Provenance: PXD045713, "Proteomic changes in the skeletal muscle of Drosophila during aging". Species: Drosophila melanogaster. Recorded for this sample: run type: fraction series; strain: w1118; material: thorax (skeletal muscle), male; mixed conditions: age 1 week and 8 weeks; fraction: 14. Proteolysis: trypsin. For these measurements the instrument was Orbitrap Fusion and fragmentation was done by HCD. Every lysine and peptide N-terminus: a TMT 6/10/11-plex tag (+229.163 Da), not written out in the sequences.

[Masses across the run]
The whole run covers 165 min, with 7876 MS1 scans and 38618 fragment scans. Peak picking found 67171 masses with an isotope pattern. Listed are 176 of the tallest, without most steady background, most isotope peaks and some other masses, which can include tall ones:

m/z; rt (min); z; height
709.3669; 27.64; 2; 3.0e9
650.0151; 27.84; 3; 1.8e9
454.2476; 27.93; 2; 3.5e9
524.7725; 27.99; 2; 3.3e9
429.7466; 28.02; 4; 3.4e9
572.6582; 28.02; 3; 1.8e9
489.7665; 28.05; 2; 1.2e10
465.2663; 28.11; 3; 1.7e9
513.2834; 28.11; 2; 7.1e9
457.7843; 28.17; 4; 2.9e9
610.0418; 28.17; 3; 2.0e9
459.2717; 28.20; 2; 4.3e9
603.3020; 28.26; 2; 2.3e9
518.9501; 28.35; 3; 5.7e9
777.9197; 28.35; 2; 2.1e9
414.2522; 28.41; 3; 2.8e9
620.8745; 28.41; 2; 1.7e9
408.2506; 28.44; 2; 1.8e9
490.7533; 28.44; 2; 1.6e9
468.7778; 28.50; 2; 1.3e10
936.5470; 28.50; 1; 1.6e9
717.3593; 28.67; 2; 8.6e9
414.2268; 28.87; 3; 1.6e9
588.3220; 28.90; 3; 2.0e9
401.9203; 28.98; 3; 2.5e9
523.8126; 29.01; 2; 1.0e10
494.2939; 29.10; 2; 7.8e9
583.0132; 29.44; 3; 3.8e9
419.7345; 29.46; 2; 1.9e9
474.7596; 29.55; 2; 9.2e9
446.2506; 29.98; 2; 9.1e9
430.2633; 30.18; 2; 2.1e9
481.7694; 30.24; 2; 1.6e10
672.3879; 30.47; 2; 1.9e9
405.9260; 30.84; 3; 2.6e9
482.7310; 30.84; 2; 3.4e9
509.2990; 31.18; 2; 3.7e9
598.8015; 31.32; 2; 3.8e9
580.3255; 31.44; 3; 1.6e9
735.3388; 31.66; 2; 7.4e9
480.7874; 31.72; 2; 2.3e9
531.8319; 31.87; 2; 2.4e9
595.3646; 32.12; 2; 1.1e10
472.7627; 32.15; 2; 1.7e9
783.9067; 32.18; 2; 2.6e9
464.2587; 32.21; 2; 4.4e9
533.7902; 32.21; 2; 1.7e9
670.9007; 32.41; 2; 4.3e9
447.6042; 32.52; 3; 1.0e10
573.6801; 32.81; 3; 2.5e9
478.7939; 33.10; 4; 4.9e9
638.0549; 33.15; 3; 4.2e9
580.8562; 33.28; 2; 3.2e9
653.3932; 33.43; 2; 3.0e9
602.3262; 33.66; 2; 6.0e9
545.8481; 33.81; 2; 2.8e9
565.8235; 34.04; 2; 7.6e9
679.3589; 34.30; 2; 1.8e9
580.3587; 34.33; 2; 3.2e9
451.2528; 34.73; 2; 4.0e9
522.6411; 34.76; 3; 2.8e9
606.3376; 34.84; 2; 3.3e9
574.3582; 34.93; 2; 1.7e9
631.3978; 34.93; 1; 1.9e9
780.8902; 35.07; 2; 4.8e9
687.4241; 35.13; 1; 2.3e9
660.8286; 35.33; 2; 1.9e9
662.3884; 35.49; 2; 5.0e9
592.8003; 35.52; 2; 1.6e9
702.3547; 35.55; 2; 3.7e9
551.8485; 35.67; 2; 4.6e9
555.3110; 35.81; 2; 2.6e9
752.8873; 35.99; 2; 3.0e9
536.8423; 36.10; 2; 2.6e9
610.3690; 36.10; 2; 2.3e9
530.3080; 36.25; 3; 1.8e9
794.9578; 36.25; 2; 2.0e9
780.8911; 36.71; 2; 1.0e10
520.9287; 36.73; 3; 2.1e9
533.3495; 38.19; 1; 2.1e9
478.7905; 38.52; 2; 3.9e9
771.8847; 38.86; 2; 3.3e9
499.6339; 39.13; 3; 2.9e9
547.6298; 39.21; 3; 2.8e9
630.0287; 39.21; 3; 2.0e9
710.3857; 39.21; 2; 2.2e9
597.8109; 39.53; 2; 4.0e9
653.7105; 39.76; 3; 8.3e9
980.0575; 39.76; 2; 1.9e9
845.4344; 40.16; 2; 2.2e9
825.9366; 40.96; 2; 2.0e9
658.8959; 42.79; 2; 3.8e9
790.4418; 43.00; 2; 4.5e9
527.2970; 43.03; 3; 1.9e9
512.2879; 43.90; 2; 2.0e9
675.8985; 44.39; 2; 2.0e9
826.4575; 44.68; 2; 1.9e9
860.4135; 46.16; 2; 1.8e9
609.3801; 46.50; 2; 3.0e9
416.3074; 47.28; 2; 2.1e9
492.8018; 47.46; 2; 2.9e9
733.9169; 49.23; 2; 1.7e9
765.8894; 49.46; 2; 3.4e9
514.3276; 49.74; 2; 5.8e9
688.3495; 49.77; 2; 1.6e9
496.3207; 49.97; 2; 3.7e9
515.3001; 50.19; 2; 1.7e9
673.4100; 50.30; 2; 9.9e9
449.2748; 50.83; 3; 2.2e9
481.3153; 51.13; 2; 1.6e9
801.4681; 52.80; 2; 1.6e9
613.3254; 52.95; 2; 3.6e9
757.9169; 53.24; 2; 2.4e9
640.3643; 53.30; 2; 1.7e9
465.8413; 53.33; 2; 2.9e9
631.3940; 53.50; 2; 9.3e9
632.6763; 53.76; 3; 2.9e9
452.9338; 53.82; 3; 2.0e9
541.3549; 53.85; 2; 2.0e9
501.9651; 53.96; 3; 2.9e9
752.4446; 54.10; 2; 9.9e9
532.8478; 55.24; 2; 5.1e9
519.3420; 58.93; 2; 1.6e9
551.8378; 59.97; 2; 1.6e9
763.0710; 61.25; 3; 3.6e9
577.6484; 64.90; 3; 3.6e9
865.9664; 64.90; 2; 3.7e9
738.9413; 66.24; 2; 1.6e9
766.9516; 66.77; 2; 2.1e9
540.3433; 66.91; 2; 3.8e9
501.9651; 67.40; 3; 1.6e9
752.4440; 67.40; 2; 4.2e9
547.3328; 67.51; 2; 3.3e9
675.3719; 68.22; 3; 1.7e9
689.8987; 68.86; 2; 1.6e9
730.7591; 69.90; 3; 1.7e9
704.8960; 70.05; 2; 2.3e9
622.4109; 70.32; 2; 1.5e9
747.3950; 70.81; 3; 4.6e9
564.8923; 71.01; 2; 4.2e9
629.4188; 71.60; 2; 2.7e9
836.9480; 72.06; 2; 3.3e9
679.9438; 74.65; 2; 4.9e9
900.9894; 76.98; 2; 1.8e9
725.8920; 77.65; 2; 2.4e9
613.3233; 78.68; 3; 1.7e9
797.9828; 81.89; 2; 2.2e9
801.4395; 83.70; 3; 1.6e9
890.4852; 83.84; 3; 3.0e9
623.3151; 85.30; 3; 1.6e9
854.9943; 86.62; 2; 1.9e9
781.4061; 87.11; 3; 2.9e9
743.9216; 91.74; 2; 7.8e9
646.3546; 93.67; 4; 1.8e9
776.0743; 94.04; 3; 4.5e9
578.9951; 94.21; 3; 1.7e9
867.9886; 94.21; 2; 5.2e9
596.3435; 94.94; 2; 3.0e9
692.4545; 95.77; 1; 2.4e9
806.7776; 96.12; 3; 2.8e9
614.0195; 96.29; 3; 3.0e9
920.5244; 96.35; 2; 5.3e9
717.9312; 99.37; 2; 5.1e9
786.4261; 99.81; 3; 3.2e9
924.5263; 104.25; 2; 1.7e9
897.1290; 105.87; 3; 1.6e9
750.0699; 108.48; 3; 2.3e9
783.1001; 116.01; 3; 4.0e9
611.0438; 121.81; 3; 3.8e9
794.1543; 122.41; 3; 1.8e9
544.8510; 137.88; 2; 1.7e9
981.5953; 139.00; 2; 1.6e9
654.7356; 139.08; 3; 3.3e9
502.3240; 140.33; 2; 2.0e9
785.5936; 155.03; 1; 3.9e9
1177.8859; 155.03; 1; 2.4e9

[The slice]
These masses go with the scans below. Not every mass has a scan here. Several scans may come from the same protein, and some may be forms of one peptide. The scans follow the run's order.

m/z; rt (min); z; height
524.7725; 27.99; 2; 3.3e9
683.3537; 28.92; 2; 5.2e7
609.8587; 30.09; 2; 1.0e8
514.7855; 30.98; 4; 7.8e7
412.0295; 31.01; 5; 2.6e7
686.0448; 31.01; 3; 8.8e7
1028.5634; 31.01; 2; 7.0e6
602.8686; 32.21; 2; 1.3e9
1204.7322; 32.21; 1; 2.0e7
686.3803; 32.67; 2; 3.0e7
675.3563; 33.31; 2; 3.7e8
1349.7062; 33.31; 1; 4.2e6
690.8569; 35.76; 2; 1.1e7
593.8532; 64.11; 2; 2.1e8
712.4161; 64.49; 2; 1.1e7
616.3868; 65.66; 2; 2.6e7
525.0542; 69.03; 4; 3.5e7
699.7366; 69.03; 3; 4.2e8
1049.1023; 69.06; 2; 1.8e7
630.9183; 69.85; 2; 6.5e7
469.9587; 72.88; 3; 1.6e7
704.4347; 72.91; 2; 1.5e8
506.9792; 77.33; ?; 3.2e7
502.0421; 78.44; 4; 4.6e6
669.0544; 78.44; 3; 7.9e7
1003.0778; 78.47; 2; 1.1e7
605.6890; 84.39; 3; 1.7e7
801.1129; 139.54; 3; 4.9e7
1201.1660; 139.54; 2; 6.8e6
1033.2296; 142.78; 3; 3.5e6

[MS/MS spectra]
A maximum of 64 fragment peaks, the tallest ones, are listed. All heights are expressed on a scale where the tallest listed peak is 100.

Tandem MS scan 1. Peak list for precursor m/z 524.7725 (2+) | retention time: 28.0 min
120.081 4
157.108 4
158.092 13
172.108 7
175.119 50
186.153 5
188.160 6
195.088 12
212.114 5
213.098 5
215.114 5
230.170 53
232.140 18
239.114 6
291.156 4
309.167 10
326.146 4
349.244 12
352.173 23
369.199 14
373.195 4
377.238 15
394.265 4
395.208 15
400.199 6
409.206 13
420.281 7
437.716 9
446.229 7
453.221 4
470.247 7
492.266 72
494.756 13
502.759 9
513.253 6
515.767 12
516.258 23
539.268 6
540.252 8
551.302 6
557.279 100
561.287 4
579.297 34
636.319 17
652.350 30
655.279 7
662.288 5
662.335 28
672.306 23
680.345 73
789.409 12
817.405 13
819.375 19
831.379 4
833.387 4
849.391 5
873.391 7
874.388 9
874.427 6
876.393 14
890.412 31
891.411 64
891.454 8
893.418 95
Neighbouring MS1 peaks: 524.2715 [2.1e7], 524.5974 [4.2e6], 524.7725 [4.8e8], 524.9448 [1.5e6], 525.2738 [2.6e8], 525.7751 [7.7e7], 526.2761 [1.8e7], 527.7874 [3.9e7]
Putative peptide: FDSTHGR
Certainty: firm, 99%
Peak assignments:
y1 175.12
y2 232.14
y3 369.20
y4 470.25
y5 557.28
y6 672.31
b1 377.24
b2 492.27
b3 579.30
b4 680.35
b5 817.41
b5²⁺ 409.21
b6 874.43
b6²⁺ 437.72
y1-H2O 157.11
y1-NH3 158.09
y2-NH3 215.11
y3-NH3 352.17
y4-NH3 453.22
y5-H2O 539.27
y5-NH3 540.25
y6-NH3 655.28
b3-H2O 561.29
b4-H2O 662.34
b5-H2O²⁺ 400.20
a1 349.24
a3 551.30
a4 652.35
a5 789.41
precursor-H2O²⁺ 515.77
precursor-NH3²⁺ 516.26
int(HG) 195.09
int(TH) 239.11
int(STH) 326.15
Imm-F 120.08
tag ion 230.17

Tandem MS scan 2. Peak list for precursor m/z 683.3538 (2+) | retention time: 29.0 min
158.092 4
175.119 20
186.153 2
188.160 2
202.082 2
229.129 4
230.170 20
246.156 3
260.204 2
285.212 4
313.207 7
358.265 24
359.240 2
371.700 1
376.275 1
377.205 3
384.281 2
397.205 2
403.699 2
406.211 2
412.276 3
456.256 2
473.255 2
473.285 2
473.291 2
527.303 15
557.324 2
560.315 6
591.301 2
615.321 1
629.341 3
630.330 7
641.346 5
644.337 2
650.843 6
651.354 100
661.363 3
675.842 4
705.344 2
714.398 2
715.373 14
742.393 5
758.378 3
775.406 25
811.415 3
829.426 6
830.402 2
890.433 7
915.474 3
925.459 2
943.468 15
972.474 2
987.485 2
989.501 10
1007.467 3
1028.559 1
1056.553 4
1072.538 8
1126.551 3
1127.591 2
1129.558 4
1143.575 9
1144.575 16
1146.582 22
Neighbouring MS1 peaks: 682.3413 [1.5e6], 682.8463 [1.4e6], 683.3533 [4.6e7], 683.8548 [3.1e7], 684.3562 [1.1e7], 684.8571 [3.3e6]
Putative peptide: M(+15.99)VDNTSNIAR
Certainty: firm, 99%
Peak assignments:
y1 175.12
y2 246.16
y3 359.24
y4 473.29
y5 560.32
y6 661.36
y7 775.41
y8 890.43
y9 989.50
b1 377.21
b3 591.30
b4 705.34
b7 1007.47
y1-NH3 158.09
y2-NH3 229.13
y4-NH3 456.26
y6-NH3 644.34
y7-NH3 758.38
y9-NH3 972.47
b2-CH4SO 412.28
b3-CH4SO 527.30
b4-CH4SO 641.35
b5-CH4SO 742.39
b6-CH4SO 829.43
b7-CH4SO 943.47
b8-CH4SO 1056.55
b9-CH4SO 1127.59
precursor-CH4SO²⁺ 651.35
tag ion 230.17

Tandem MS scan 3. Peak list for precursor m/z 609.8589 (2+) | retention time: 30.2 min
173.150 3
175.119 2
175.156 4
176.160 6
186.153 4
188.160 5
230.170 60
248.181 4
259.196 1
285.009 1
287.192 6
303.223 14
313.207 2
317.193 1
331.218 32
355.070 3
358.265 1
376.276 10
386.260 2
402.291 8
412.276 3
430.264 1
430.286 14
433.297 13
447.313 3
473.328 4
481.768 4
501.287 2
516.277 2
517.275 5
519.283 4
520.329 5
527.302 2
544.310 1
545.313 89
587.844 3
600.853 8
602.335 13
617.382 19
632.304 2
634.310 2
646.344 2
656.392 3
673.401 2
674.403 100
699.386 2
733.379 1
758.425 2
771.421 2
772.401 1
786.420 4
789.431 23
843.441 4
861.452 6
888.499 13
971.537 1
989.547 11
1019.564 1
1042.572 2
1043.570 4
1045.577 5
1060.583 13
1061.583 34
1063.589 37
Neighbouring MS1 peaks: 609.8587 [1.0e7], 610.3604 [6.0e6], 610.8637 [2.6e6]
Putative peptide: TVDGPSGK
Certainty: firm, 99%
Peak assignments:
y1 376.28
y2 433.30
y3 520.33
y4 617.38
y5 674.40
y6 789.43
y7 888.50
b1 331.22
b2 430.29
b3 545.31
b4 602.34
b5 699.39
b6 786.42
b7 843.44
y1-H2O 358.27
y5-H2O 656.39
y6-H2O 771.42
y6-NH3 772.40
b2-H2O 412.28
b3-H2O 527.30
a1 303.22
a2 402.29
a6 758.43
precursor-H2O²⁺ 600.85
tag ion 230.17

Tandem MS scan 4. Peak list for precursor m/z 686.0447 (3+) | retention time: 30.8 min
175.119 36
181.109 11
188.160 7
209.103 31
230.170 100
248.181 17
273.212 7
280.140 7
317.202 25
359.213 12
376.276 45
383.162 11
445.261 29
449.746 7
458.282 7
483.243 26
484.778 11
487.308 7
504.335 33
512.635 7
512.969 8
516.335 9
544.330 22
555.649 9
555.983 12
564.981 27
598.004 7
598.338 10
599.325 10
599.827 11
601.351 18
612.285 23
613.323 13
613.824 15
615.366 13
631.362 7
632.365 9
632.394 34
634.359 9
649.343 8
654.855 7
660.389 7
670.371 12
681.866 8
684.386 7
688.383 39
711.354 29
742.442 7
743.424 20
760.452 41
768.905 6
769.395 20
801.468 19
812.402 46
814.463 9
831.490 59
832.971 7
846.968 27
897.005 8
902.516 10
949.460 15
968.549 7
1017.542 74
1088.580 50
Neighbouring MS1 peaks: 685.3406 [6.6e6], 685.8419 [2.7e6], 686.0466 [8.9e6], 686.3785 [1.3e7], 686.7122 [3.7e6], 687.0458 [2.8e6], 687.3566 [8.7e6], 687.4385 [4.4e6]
Putative peptide: SQVGSLTDAHAQQQK
Certainty: firm, 99%
Peak assignments:
y1 376.28
y2 504.34
y3 632.39
y4 760.45
y5 831.49
y6 968.55
y6²⁺ 484.78
b1 317.20
b2 445.26
b3 544.33
b4 601.35
b5 688.38
b6 801.47
b7 902.52
b8 1017.54
b9 1088.58
b10²⁺ 613.32
y2-NH3 487.31
y3-NH3 615.37
y4-H2O 742.44
y4-NH3 743.42
y5-NH3 814.46
b5-H2O 670.37
a3 516.34
a5 660.39
int(AH-CO) 181.11
int(AH) 209.10
int(AHA) 280.14
tag ion 230.17
b10²⁺ isotope 613.82

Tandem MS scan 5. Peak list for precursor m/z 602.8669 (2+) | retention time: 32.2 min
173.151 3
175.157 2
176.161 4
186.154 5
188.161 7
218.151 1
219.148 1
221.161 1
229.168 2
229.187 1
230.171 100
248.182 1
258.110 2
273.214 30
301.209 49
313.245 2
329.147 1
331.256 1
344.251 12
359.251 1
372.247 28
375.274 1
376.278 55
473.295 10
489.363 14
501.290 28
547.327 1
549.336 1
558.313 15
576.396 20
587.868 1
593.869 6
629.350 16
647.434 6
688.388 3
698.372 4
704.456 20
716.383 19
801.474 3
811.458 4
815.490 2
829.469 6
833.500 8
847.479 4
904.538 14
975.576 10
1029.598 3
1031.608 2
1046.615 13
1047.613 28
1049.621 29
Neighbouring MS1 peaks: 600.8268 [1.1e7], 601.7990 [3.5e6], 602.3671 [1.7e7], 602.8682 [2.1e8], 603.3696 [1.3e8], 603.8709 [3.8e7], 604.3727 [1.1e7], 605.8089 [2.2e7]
Putative peptide: AAEGASIK
Certainty: firm, 99%
Peak assignments:
y1 376.28
y2 489.36
y3 576.40
y4 647.43
y5 704.46
y6 833.50
y7 904.54
b1 301.21
b2 372.25
b3 501.29
b4 558.31
b5 629.35
b6 716.38
b7 829.47
y1-NH3 359.25
y6-H2O 815.49
b6-H2O 698.37
b7-H2O 811.46
a1 273.21
a2 344.25
a3 473.30
a6 688.39
a7 801.47
precursor-H2O²⁺ 593.87
int(AEG) 258.11
int(AEGA) 329.15
tag ion 230.17

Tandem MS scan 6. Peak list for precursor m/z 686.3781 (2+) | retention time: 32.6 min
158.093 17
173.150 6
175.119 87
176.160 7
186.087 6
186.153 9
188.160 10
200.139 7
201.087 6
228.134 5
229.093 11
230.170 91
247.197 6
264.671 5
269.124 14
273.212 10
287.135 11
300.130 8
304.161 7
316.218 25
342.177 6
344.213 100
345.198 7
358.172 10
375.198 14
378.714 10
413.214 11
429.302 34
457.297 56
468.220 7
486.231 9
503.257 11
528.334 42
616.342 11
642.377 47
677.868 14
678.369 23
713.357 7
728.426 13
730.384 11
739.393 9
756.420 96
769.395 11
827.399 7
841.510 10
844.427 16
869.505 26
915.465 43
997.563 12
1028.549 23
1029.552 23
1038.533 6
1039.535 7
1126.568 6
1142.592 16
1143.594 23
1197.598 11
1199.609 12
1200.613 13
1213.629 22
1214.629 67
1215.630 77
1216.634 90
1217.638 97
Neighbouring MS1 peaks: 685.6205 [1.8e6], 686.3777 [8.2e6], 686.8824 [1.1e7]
Putative peptide: NIANNIQAER
Certainty: firm, 99%
Peak assignments:
y1 175.12
y2 304.16
y3 375.20
y4 503.26
y5 616.34
y6 730.38
y7 844.43
y8 915.47
y9 1028.55
b1 344.21
b2 457.30
b3 528.33
b4 642.38
b5 756.42
b6 869.51
b7 997.56
y1-NH3 158.09
y2-NH3 287.14
y3-NH3 358.17
y4-NH3 486.23
y6-NH3 713.36
y7-NH3 827.40
b5-NH3 739.39
a1 316.22
a2 429.30
a5 728.43
a6 841.51
precursor-NH3²⁺ 677.87
int(AN) 186.09
int(NI-CO) 200.14
int(AE) 201.09
int(NI) 228.13
int(NN) 229.09
int(ANN) 300.13
int(NNI) 342.18
int(IANN) 413.21
tag ion 230.17
y9 isotope 1029.55

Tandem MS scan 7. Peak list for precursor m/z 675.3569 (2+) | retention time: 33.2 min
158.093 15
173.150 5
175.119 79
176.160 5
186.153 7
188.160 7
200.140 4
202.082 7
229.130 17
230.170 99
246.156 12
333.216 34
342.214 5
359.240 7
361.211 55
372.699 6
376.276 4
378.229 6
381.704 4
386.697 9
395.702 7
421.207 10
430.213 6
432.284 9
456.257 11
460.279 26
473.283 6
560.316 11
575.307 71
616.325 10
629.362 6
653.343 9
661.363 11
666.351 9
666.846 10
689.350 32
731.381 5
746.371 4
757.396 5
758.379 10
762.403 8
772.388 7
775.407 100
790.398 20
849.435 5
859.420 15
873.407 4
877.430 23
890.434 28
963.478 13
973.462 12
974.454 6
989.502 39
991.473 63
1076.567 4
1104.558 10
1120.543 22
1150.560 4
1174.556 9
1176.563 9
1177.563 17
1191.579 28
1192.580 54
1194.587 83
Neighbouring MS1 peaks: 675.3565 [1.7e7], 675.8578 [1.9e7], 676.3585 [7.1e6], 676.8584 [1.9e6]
Against scan 2, this peptide measures about 15.99 Da lighter. Recurring here: that scan's y2, y3, y4, y5, y6, y7, y8 and y9. Shifted by that mass: that scan's b1 to 361.21, b3 to 575.31, b4 to 689.35, b7 to 991.47.
Putative peptide: MVDNTSNIAR
Certainty: firm, 99%
Peak assignments:
y1 175.12
y2 246.16
y3 359.24
y4 473.28
y5 560.32
y6 661.36
y7 775.41
y8 890.43
y9 989.50
b1 361.21
b2 460.28
b3 575.31
b4 689.35
b5 790.40
b6 877.43
b7 991.47
b8 1104.56
y1-NH3 158.09
y2-NH3 229.13
y3-NH3 342.21
y4-NH3 456.26
y7-H2O 757.40
y7-NH3 758.38
y8-NH3 873.41
b5-H2O 772.39
b6-H2O 859.42
b7-H2O 973.46
b7-NH3 974.45
a1 333.22
a2 432.28
a5 762.40
a6 849.44
a7 963.48
a8 1076.57
precursor-H2O²⁺ 666.35
precursor-NH3²⁺ 666.85
int(SN) 202.08
tag ion 230.17

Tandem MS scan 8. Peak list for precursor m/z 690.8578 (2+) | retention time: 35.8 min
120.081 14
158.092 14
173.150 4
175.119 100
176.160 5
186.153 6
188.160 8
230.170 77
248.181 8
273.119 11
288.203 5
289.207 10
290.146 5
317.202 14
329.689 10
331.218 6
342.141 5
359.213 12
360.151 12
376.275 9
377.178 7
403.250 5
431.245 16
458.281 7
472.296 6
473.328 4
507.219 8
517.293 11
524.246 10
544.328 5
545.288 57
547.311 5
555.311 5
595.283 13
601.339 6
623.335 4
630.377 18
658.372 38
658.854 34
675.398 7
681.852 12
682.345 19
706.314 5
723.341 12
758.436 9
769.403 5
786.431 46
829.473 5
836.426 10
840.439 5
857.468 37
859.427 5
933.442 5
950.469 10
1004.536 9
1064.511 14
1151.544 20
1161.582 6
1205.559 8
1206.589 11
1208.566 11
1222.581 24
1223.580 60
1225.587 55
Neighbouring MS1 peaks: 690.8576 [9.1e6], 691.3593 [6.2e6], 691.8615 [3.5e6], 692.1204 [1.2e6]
Putative peptide: SNNLQAFSDR
Certainty: firm, 99%
Peak assignments:
y1 175.12
y2 290.15
y3 377.18
y4 524.25
y5 595.28
y6 723.34
y7 836.43
y8 950.47
y9 1064.51
b1 317.20
b2 431.25
b3 545.29
b4 658.37
b5 786.43
b6 857.47
b7 1004.54
b9 1206.59
y1-NH3 158.09
y2-NH3 273.12
y3-NH3 360.15
y4-NH3 507.22
y6-NH3 706.31
y8-NH3 933.44
b5-NH3 769.40
b6-NH3 840.44
a1 289.21
a2 403.25
a3 517.29
a4 630.38
a5 758.44
a6 829.47
precursor-H2O²⁺ 681.85
precursor-NH3²⁺ 682.35
Imm-F 120.08
tag ion 230.17

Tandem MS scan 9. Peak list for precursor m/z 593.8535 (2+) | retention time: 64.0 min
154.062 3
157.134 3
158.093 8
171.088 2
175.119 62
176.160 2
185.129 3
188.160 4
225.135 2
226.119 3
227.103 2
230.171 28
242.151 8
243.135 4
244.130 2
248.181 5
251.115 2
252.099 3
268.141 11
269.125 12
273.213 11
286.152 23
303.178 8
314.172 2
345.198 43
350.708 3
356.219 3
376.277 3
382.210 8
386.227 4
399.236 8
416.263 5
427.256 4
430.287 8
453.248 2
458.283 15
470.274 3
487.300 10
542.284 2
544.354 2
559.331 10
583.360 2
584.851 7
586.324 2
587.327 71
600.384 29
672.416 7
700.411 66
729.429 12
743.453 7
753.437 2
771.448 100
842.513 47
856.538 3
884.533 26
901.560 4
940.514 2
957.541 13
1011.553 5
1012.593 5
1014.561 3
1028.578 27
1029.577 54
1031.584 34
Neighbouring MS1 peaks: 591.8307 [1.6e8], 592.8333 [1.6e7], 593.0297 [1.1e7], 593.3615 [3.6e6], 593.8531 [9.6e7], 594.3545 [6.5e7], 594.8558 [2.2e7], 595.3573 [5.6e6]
Putative peptide: DLELALQR
Certainty: firm, 99%
Peak assignments:
y1 175.12
y2 303.18
y3 416.26
y4 487.30
y5 600.38
y6 729.43
y7 842.51
b1 345.20
b2 458.28
b3 587.33
b4 700.41
b5 771.45
b6 884.53
b7 1012.59
y1-NH3 158.09
y2-NH3 286.15
y3-NH3 399.24
y4-NH3 470.27
y5-NH3 583.36
b5-H2O 753.44
a2 430.29
a3 559.33
a4 672.42
a5 743.45
a6 856.54
precursor-H2O²⁺ 584.85
int(LA-CO) 157.13
int(LA) 185.13
int(LQ) 242.15
int(LE) 243.14
int(ELA) 314.17
int(LEL) 356.22
int(LELA) 427.26
tag ion 230.17

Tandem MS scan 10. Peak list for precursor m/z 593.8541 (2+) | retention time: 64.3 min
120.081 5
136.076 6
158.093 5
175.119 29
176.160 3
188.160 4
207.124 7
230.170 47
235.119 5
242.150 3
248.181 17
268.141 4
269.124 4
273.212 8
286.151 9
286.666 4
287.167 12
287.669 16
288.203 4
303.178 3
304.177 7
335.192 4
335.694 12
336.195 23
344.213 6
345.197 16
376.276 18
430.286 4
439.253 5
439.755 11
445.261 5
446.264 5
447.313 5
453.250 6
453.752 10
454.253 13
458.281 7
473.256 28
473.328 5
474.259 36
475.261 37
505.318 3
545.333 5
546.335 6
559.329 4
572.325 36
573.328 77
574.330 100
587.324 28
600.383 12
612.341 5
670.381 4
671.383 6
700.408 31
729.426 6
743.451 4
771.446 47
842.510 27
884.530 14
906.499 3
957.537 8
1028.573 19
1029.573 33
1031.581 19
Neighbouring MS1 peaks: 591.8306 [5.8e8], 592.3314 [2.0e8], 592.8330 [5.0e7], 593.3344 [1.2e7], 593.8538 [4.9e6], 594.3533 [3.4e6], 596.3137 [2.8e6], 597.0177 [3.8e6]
Same precursor as scan 9 and at about the same time. Recurring here: that scan's b4, b5, b6, y1, y2, y5, y6 and y7.
Putative peptide: DLELALQR
Certainty: firm, 99%
Peak assignments:
y1 175.12
y2 303.18
y5 600.38
y6 729.43
y7 842.51
b1 345.20
b2 458.28
b3 587.32
b4 700.41
b5 771.45
b6 884.53
y1-NH3 158.09
y2-NH3 286.15
a2 430.29
a3 559.33
a5 743.45
tag ion 230.17

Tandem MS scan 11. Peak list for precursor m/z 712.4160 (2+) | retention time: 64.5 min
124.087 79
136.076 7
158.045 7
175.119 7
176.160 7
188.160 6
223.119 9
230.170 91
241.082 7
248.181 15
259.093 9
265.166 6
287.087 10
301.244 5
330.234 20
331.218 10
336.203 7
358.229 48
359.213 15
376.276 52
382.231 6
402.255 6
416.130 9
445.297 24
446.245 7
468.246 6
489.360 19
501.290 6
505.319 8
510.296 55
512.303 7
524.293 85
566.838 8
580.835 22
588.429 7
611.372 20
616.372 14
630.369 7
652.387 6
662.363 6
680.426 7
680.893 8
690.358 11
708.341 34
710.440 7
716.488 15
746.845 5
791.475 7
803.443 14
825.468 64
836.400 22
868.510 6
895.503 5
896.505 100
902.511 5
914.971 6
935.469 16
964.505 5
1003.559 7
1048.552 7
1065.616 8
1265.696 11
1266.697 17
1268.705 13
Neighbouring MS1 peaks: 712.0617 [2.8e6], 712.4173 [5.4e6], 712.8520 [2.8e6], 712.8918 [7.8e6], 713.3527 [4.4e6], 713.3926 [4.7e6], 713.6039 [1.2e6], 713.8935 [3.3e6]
Putative peptide: ESFDQVLK
Certainty: firm, 99%
Peak assignments:
y1 376.28
y2 489.36
y3 588.43
y4 716.49
y7 1065.62
b1 359.21
b2 446.25
b4 708.34
b5 836.40
b6 935.47
b7 1048.55
a1 331.22
tag ion 230.17

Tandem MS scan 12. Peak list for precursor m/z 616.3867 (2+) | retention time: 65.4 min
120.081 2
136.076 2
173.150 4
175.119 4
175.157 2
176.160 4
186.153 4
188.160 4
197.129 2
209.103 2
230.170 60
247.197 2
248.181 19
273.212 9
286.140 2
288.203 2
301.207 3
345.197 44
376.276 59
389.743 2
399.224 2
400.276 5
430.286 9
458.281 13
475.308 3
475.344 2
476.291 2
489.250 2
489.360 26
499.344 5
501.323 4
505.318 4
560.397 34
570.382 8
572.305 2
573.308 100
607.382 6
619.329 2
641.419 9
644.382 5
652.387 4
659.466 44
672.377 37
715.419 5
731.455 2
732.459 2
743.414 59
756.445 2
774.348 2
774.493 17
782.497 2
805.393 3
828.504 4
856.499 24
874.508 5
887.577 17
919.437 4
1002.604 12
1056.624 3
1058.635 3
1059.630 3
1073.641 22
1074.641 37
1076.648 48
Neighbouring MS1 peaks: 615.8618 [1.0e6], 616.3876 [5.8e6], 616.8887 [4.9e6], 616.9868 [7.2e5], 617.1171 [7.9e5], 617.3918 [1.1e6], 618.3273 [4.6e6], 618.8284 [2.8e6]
Putative peptide: DLDVAIK
Certainty: fair, 65%
Competing matches: DIDVAIK, speculative, 30%
Peak assignments (best match):
y1 376.28
y2 489.36
y3 560.40
y4 659.47
y5 774.49
y6 887.58
b1 345.20
b2 458.28
b3 573.31
b4 672.38
b5 743.41
b6 856.50
a2 430.29
a4 644.38
a5 715.42
a6 828.50
precursor-H2O²⁺ 607.38
int(DVA) 286.14
int(LDVA) 399.22
tag ion 230.17

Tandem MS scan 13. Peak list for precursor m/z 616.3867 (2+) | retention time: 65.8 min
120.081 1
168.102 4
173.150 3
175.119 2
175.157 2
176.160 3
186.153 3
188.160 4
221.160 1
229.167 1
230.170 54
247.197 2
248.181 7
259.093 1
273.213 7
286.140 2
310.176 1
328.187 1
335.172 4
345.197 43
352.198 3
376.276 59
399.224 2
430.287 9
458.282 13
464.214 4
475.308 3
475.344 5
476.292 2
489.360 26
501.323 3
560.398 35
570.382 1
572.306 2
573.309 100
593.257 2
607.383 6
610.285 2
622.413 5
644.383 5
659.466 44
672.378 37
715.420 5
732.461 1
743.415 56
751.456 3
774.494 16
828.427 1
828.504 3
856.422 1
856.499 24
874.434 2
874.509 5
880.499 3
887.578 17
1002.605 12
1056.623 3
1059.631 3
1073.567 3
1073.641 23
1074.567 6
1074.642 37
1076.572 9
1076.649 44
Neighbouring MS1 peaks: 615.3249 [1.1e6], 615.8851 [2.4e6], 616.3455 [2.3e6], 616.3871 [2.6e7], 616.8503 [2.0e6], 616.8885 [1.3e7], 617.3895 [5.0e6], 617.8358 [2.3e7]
Putative peptide: DLDVAIK
Certainty: fair, 65%
Competing matches: DIDVAIK, speculative, 30%
Peak assignments (best match):
y1 376.28
y2 489.36
y3 560.40
y4 659.47
y5 774.49
y6 887.58
b1 345.20
b2 458.28
b3 573.31
b4 672.38
b5 743.42
b6 856.50
a2 430.29
a4 644.38
a5 715.42
a6 828.50
precursor-H2O²⁺ 607.38
int(DVA) 286.14
int(LDV) 328.19
int(LDVA) 399.22
tag ion 230.17

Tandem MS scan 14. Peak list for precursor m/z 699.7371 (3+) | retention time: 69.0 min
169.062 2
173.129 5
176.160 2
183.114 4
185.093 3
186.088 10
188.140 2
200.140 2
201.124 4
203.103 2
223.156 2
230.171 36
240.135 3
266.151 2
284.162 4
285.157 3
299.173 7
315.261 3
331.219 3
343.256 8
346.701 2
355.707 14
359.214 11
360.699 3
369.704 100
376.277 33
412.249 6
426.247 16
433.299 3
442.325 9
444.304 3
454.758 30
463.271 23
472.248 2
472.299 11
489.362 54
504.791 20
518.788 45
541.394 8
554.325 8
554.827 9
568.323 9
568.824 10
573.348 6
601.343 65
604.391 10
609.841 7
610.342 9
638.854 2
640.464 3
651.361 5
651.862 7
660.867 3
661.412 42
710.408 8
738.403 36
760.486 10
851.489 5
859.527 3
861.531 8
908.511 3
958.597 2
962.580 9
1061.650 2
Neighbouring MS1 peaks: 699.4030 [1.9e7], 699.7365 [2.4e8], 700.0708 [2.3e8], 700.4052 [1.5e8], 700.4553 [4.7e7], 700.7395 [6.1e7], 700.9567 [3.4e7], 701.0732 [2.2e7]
Putative peptide: ELEHIGQVTTVGDLK
Certainty: firm, 99%
Peak assignments:
y1 376.28
y2 489.36
y3 604.39
y4 661.41
y5 760.49
y6 861.53
y7 962.58
y8 1061.65
b1 359.21
b2 472.30
b3 601.34
b4 738.40
b4²⁺ 369.70
b5 851.49
b5²⁺ 426.25
b6 908.51
b6²⁺ 454.76
b7²⁺ 518.79
b8²⁺ 568.32
b4-H2O²⁺ 360.70
b9-H2O²⁺ 609.84
a1 331.22
a2 444.30
a3 573.35
a4 710.41
int(VT-CO) 173.13
int(VT-H2O) 183.11
int(TT-H2O) 185.09
int(GQ) 186.09
int(VT) 201.12
int(TT) 203.10
int(GQV) 285.16
int(IGQ) 299.17
tag ion 230.17
b8²⁺ isotope 568.82
b9-H2O²⁺ isotope 610.34

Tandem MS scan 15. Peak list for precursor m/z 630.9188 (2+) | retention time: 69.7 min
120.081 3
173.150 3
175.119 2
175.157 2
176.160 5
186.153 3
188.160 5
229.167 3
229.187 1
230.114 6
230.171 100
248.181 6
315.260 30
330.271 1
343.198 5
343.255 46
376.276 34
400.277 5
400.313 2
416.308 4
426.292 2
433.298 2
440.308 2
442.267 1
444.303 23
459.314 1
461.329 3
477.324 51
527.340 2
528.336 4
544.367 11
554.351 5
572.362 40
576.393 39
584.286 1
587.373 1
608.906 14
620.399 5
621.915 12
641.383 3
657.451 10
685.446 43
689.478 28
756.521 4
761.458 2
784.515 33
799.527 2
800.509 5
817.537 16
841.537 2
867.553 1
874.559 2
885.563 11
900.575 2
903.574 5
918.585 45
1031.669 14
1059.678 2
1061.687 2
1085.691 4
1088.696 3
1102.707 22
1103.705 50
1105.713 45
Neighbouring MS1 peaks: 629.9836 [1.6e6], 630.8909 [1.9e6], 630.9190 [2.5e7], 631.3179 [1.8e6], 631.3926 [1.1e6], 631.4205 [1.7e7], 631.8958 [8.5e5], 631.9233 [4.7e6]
Putative peptide: LTQLVTK
Certainty: firm, 99%
Peak assignments:
y1 376.28
y2 477.32
y3 576.39
y4 689.48
y5 817.54
y6 918.59
b1 343.26
b2 444.30
b3 572.36
b4 685.45
b5 784.52
b6 885.56
y2-H2O 459.31
y5-H2O 799.53
y5-NH3 800.51
y6-H2O 900.58
b2-H2O 426.29
b3-H2O 554.35
b6-H2O 867.55
a1 315.26
a2 416.31
a3 544.37
a4 657.45
a5 756.52
precursor-H2O²⁺ 621.92
int(TQ) 230.11
int(TQL) 343.20
int(TQLV) 442.27
tag ion 230.17

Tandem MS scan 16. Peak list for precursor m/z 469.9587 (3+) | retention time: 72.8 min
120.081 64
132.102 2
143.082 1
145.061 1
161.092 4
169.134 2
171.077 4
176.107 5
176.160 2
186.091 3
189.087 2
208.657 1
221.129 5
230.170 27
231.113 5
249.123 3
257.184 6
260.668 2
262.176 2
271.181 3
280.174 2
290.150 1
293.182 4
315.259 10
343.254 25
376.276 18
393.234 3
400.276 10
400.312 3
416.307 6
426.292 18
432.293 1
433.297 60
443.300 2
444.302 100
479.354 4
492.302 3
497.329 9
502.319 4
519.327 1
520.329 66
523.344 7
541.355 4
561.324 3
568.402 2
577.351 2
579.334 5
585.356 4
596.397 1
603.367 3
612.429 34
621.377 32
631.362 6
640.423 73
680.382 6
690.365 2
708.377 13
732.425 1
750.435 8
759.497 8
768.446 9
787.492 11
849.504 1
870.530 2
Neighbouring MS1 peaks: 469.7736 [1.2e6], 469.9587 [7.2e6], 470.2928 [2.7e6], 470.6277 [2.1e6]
Putative peptide: LTPVFTSGK
Certainty: firm, 99%
Peak assignments:
y1 376.28
y2 433.30
y3 520.33
y3²⁺ 260.67
y4 621.38
y5 768.45
b1 343.25
b2 444.30
b3 541.36
b4 640.42
b5 787.49
y3-H2O 502.32
y4-H2O 603.37
y5-H2O 750.44
y6-H2O 849.50
b2-H2O 426.29
b3-H2O 523.34
b6-H2O 870.53
a1 315.26
a2 416.31
a4 612.43
a5 759.50
int(SG) 145.06
int(TS-CO) 161.09
int(TS-H2O) 171.08
int(TS) 189.09
int(FT-CO) 221.13
int(FT-H2O) 231.11
int(FT) 249.12
Imm-F 120.08
tag ion 230.17

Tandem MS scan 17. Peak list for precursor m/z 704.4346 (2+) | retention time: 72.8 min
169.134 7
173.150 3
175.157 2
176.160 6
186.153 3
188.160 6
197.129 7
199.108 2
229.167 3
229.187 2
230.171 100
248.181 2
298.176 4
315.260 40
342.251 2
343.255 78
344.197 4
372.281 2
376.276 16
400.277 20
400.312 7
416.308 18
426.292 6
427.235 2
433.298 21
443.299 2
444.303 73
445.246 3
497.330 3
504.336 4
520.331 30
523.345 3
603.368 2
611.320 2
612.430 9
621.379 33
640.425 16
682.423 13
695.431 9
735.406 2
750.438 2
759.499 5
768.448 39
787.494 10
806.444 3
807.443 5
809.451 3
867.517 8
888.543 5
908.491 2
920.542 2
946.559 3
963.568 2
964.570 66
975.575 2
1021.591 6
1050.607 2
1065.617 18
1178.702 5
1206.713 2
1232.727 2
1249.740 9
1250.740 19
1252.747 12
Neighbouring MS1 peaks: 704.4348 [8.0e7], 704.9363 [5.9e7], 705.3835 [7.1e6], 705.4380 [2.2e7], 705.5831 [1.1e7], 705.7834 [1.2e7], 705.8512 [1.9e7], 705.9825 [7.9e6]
Same neutral mass as scan 16, in a different charge state and at about the same time. Recurring here: that scan's b2, b4, b5, y1, y2, y3, y4 and y5.
Putative peptide: LTPVFTSGK
Certainty: firm, 99%
Peak assignments:
y1 376.28
y2 433.30
y3 520.33
y4 621.38
y5 768.45
y6 867.52
y7 964.57
y8 1065.62
b1 343.26
b2 444.30
b4 640.43
b5 787.49
b6 888.54
b7 975.58
y4-H2O 603.37
y5-H2O 750.44
y7-H2O 946.56
b2-H2O 426.29
b3-H2O 523.35
a1 315.26
a2 416.31
a4 612.43
a5 759.50
precursor-H2O²⁺ 695.43
int(PV-CO) 169.13
int(PV) 197.13
int(TP) 199.11
int(TPV) 298.18
int(PVF) 344.20
int(TPVF) 445.25
tag ion 230.17

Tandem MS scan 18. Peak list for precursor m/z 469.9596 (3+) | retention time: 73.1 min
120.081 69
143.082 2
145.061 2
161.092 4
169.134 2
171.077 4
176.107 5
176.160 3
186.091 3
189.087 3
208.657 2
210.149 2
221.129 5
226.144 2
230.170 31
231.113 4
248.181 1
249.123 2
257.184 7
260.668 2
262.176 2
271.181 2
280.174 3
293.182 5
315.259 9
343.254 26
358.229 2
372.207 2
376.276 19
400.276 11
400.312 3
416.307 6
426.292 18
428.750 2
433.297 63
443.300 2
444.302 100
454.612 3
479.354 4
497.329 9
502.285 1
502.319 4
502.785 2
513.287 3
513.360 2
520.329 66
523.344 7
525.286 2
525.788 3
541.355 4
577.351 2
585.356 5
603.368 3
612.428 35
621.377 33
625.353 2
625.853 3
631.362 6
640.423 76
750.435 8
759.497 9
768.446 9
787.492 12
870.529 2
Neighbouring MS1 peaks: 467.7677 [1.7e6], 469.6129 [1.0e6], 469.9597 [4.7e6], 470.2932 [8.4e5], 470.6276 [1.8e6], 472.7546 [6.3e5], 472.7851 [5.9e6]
Same neutral mass as scan 17, in a different charge state and at about the same time. The peaks in common include that scan's b2, b4, b5, y1, y2, y3, y4 and y5.
Putative peptide: LTPVFTSGK
Certainty: firm, 99%
Peak assignments:
y1 376.28
y2 433.30
y3 520.33
y3²⁺ 260.67
y4 621.38
y5 768.45
b1 343.25
b2 444.30
b3 541.36
b4 640.42
b5 787.49
y3-H2O 502.32
y4-H2O 603.37
y5-H2O 750.44
b2-H2O 426.29
b3-H2O 523.34
b6-H2O 870.53
a1 315.26
a2 416.31
a3 513.36
a4 612.43
a5 759.50
int(SG) 145.06
int(TS-CO) 161.09
int(TS-H2O) 171.08
int(TS) 189.09
int(FT-CO) 221.13
int(FT-H2O) 231.11
int(FT) 249.12
Imm-F 120.08
tag ion 230.17

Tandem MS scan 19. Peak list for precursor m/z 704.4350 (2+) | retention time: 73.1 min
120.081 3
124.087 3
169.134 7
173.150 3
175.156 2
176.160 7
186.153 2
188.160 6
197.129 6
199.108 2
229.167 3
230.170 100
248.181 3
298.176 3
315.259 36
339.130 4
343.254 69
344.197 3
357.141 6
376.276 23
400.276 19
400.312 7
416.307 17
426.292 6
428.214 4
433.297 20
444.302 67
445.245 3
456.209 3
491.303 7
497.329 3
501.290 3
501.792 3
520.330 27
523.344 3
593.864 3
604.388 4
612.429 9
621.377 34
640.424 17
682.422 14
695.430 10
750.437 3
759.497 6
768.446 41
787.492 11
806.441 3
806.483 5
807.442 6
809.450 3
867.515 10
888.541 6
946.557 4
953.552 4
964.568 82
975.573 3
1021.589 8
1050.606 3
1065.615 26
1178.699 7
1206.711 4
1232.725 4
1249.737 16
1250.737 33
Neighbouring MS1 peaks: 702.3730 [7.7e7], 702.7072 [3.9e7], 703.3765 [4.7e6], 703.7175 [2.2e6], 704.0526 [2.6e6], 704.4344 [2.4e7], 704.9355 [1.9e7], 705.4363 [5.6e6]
Same precursor as scan 17 and at about the same time. Shared peaks include scan 17's y1, y2, y3, y4, y5, y6, y7 and y8.
Putative peptide: LTPVFTSGK
Certainty: firm, 99%
Peak assignments:
y1 376.28
y2 433.30
y3 520.33
y4 621.38
y5 768.45
y6 867.52
y7 964.57
y8 1065.62
b1 343.25
b2 444.30
b4 640.42
b5 787.49
b6 888.54
b7 975.57
y5-H2O 750.44
y7-H2O 946.56
b2-H2O 426.29
b3-H2O 523.34
a1 315.26
a2 416.31
a4 612.43
a5 759.50
precursor-H2O²⁺ 695.43
int(PV-CO) 169.13
int(PV) 197.13
int(TP) 199.11
int(TPV) 298.18
int(PVF) 344.20
int(TPVF) 445.25
Imm-F 120.08
tag ion 230.17

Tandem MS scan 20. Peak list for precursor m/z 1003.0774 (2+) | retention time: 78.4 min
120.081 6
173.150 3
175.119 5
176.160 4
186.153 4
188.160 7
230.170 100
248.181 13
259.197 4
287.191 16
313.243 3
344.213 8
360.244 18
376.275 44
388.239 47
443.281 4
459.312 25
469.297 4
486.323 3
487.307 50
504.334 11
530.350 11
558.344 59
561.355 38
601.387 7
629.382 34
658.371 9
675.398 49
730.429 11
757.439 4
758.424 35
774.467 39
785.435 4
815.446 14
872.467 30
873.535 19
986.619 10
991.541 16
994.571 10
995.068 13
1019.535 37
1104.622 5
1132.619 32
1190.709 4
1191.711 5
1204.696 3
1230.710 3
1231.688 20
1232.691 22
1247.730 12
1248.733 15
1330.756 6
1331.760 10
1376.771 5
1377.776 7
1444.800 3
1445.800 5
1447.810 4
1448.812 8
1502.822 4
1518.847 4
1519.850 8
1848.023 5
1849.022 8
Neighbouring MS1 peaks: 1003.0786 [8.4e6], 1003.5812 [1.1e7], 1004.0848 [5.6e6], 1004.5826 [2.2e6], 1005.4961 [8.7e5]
Putative peptide: GTVAAEGGFLVVNGQK
Certainty: firm, 99%
Peak assignments:
y1 376.28
y2 504.33
y3 561.36
y4 675.40
y5 774.47
y6 873.54
y7 986.62
y9 1190.71
y10 1247.73
y11 1376.77
y12 1447.81
y13 1518.85
b1 287.19
b2 388.24
b3 487.31
b4 558.34
b5 629.38
b6 758.42
b7 815.45
b8 872.47
b9 1019.54
b10 1132.62
b11 1231.69
b12 1330.76
b13 1444.80
y2-H2O 486.32
y4-NH3 658.37
y5-NH3 757.44
y10-NH3 1230.71
b3-H2O 469.30
a1 259.20
a2 360.24
a3 459.31
a4 530.35
a5 601.39
a6 730.43
a9 991.54
a10 1104.62
precursor-NH3²⁺ 994.57
Imm-F 120.08
tag ion 230.17
precursor-NH3²⁺ isotope 995.07
y9 isotope 1191.71
b11 isotope 1232.69
y10 isotope 1248.73
b12 isotope 1331.76
y11 isotope 1377.78
b13 isotope 1445.80

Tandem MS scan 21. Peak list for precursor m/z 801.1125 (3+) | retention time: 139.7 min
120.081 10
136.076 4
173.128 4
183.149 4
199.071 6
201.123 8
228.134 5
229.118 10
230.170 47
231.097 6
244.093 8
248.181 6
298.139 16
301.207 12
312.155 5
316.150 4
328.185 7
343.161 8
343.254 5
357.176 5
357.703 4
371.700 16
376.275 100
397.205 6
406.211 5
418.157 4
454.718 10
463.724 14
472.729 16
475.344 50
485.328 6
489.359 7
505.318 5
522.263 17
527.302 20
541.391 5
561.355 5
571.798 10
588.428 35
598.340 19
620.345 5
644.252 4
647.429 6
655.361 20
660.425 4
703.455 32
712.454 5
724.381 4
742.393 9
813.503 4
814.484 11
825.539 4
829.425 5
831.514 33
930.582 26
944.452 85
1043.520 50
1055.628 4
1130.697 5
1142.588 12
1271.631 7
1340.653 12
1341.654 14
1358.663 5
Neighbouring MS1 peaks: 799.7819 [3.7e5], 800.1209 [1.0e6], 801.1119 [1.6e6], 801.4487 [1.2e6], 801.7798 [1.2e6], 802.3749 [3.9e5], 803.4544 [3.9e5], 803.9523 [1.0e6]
Putative peptide: APEAGSSDVVESLVQDLVK
Certainty: firm, 99%
Peak assignments:
y1 376.28
y2 475.34
y3 588.43
y4 703.46
y5 831.51
y6 930.58
y8 1130.70
b1 301.21
b3 527.30
b4 598.34
b5 655.36
b6 742.39
b7 829.43
b8 944.45
b9 1043.52
b10 1142.59
b11 1271.63
b12 1358.66
y5-H2O 813.50
y5-NH3 814.48
b6-H2O 724.38
b12-H2O 1340.65
int(SL-CO) 173.13
int(SL) 201.12
int(VQ) 228.13
int(VE) 229.12
int(QD) 244.09
int(PEA) 298.14
int(VES) 316.15
int(VVE) 328.19
int(VQD) 343.16
int(QDL) 357.18
tag ion 230.17
b12-H2O isotope 1341.65

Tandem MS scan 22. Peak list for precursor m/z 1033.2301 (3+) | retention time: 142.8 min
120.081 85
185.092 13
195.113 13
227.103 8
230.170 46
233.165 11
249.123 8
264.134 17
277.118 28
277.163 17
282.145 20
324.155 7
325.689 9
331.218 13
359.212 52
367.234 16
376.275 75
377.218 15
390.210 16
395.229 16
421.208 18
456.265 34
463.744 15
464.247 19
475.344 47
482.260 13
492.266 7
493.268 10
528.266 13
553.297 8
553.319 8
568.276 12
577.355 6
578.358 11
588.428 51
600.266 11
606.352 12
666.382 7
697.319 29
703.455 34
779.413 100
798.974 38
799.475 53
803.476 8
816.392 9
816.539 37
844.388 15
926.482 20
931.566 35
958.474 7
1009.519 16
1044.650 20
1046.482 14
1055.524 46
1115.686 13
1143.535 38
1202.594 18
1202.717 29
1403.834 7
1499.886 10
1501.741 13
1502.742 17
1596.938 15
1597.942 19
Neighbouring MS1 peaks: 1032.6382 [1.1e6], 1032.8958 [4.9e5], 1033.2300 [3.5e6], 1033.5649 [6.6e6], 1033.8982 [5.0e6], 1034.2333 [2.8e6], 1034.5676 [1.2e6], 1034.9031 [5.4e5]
Putative peptide: EPPPEFEFIADPPSISALDLDIVK
Certainty: firm, 99%
Peak assignments:
y1 376.28
y2 475.34
y3 588.43
y4 703.46
y5 816.54
y6 931.57
y7 1044.65
y8 1115.69
y9 1202.72
y12 1499.89
y13 1596.94
y13²⁺ 798.97
b1 359.21
b2 456.27
b3 553.32
b5 779.41
b6 926.48
b7 1055.52
b8 1202.59
b11 1501.74
a1 331.22
int(PS) 185.09
int(PP) 195.11
int(PE) 227.10
int(EF-CO) 249.12
int(PPS-H2O) 264.13
int(EF) 277.12
int(PPS) 282.15
int(PPE) 324.16
int(PPSI) 395.23
int(PPPE) 421.21
int(PPSIS) 482.26
int(PPSISA) 553.30
int(PPPEF) 568.28
int(PPEFE) 600.27
int(PPPEFE) 697.32
Imm-F 120.08
tag ion 230.17
y13²⁺ isotope 799.48
b11 isotope 1502.74
y13 isotope 1597.94

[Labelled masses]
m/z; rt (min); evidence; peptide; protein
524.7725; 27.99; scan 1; FDSTHGR; Gapdh2 (or a close relative)
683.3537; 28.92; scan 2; M(+15.99)VDNTSNIAR; Vinc
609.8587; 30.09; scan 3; TVDGPSGK; Gapdh2 (or a close relative)
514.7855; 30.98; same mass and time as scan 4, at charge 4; SQVGSLTDAHAQQQK; alt
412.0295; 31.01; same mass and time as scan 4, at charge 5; SQVGSLTDAHAQQQK; alt
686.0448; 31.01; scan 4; SQVGSLTDAHAQQQK; alt
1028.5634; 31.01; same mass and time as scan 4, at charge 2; SQVGSLTDAHAQQQK; alt
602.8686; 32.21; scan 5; AAEGASIK; Vinc
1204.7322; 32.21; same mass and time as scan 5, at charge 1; AAEGASIK; Vinc
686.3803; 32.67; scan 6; NIANNIQAER; Msp300
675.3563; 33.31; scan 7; MVDNTSNIAR; Vinc
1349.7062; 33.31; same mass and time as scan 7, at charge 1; MVDNTSNIAR; Vinc
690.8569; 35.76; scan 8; SNNLQAFSDR; Vinc
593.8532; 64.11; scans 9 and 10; DLELALQR; Cyp6g1
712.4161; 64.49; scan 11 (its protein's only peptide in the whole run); ESFDQVLK; tgo (rests on one peptide)
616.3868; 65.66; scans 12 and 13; DLDVAIK (I or L uncertain); Msp300
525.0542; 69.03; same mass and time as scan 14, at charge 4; ELEHIGQVTTVGDLK; Msp300
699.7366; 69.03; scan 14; ELEHIGQVTTVGDLK; Msp300
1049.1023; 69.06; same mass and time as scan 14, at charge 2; ELEHIGQVTTVGDLK; Msp300
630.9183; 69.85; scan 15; LTQLVTK; alt
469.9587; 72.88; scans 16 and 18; LTPVFTSGK; Cyp6g1 (or a close relative)
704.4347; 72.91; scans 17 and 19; LTPVFTSGK; Cyp6g1 (or a close relative)
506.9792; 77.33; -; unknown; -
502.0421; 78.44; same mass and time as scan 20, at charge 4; GTVAAEGGFLVVNGQK; Gapdh2 (or a close relative)
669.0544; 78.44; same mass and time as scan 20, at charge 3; GTVAAEGGFLVVNGQK; Gapdh2 (or a close relative)
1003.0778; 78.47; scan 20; GTVAAEGGFLVVNGQK; Gapdh2 (or a close relative)
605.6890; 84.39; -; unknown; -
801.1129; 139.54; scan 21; APEAGSSDVVESLVQDLVK; Msp300
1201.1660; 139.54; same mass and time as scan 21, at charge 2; APEAGSSDVVESLVQDLVK; Msp300
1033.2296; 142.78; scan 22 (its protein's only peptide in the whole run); EPPPEFEFIADPPSISALDLDIVK; Sf3a1 (rests on one peptide)

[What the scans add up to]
- Scans 1, 3 and 20: 3 peptides of Glyceraldehyde-3-phosphate dehydrogenase 2 (Gapdh2, P07487). These scans cover residues 46-52, 55-70 and 184-191 of its 332 residues. Each could also come from a close relative.
- Scans 2, 5, 7 and 8: 3 peptides of Vinculin (Vinc, O46037). These scans cover residues 515-524, 635-644 and 933-940 of its 961 residues.
- Scans 4 and 15: 2 peptides of Aluminum tubes, isoform G (alt, Q960Y8). These scans cover residues 597-611 and 827-833 of its 874 residues.
- Scans 6, 12, 13, 14 and 21: 4 peptides of Muscle-specific protein 300 kDa (Msp300, M9MRD1). These scans cover residues 8154-8168, 9630-9648, 10025-10031 and 10225-10234 of its 12345 residues.
- Scans 9, 10, 16, 17, 18 and 19: 2 peptides of Cytochrome P450 6g1 (Cyp6g1, Q9V674). These scans cover residues 137-145 and 159-166 of its 524 residues. 1 of the peptides could also come from a close relative.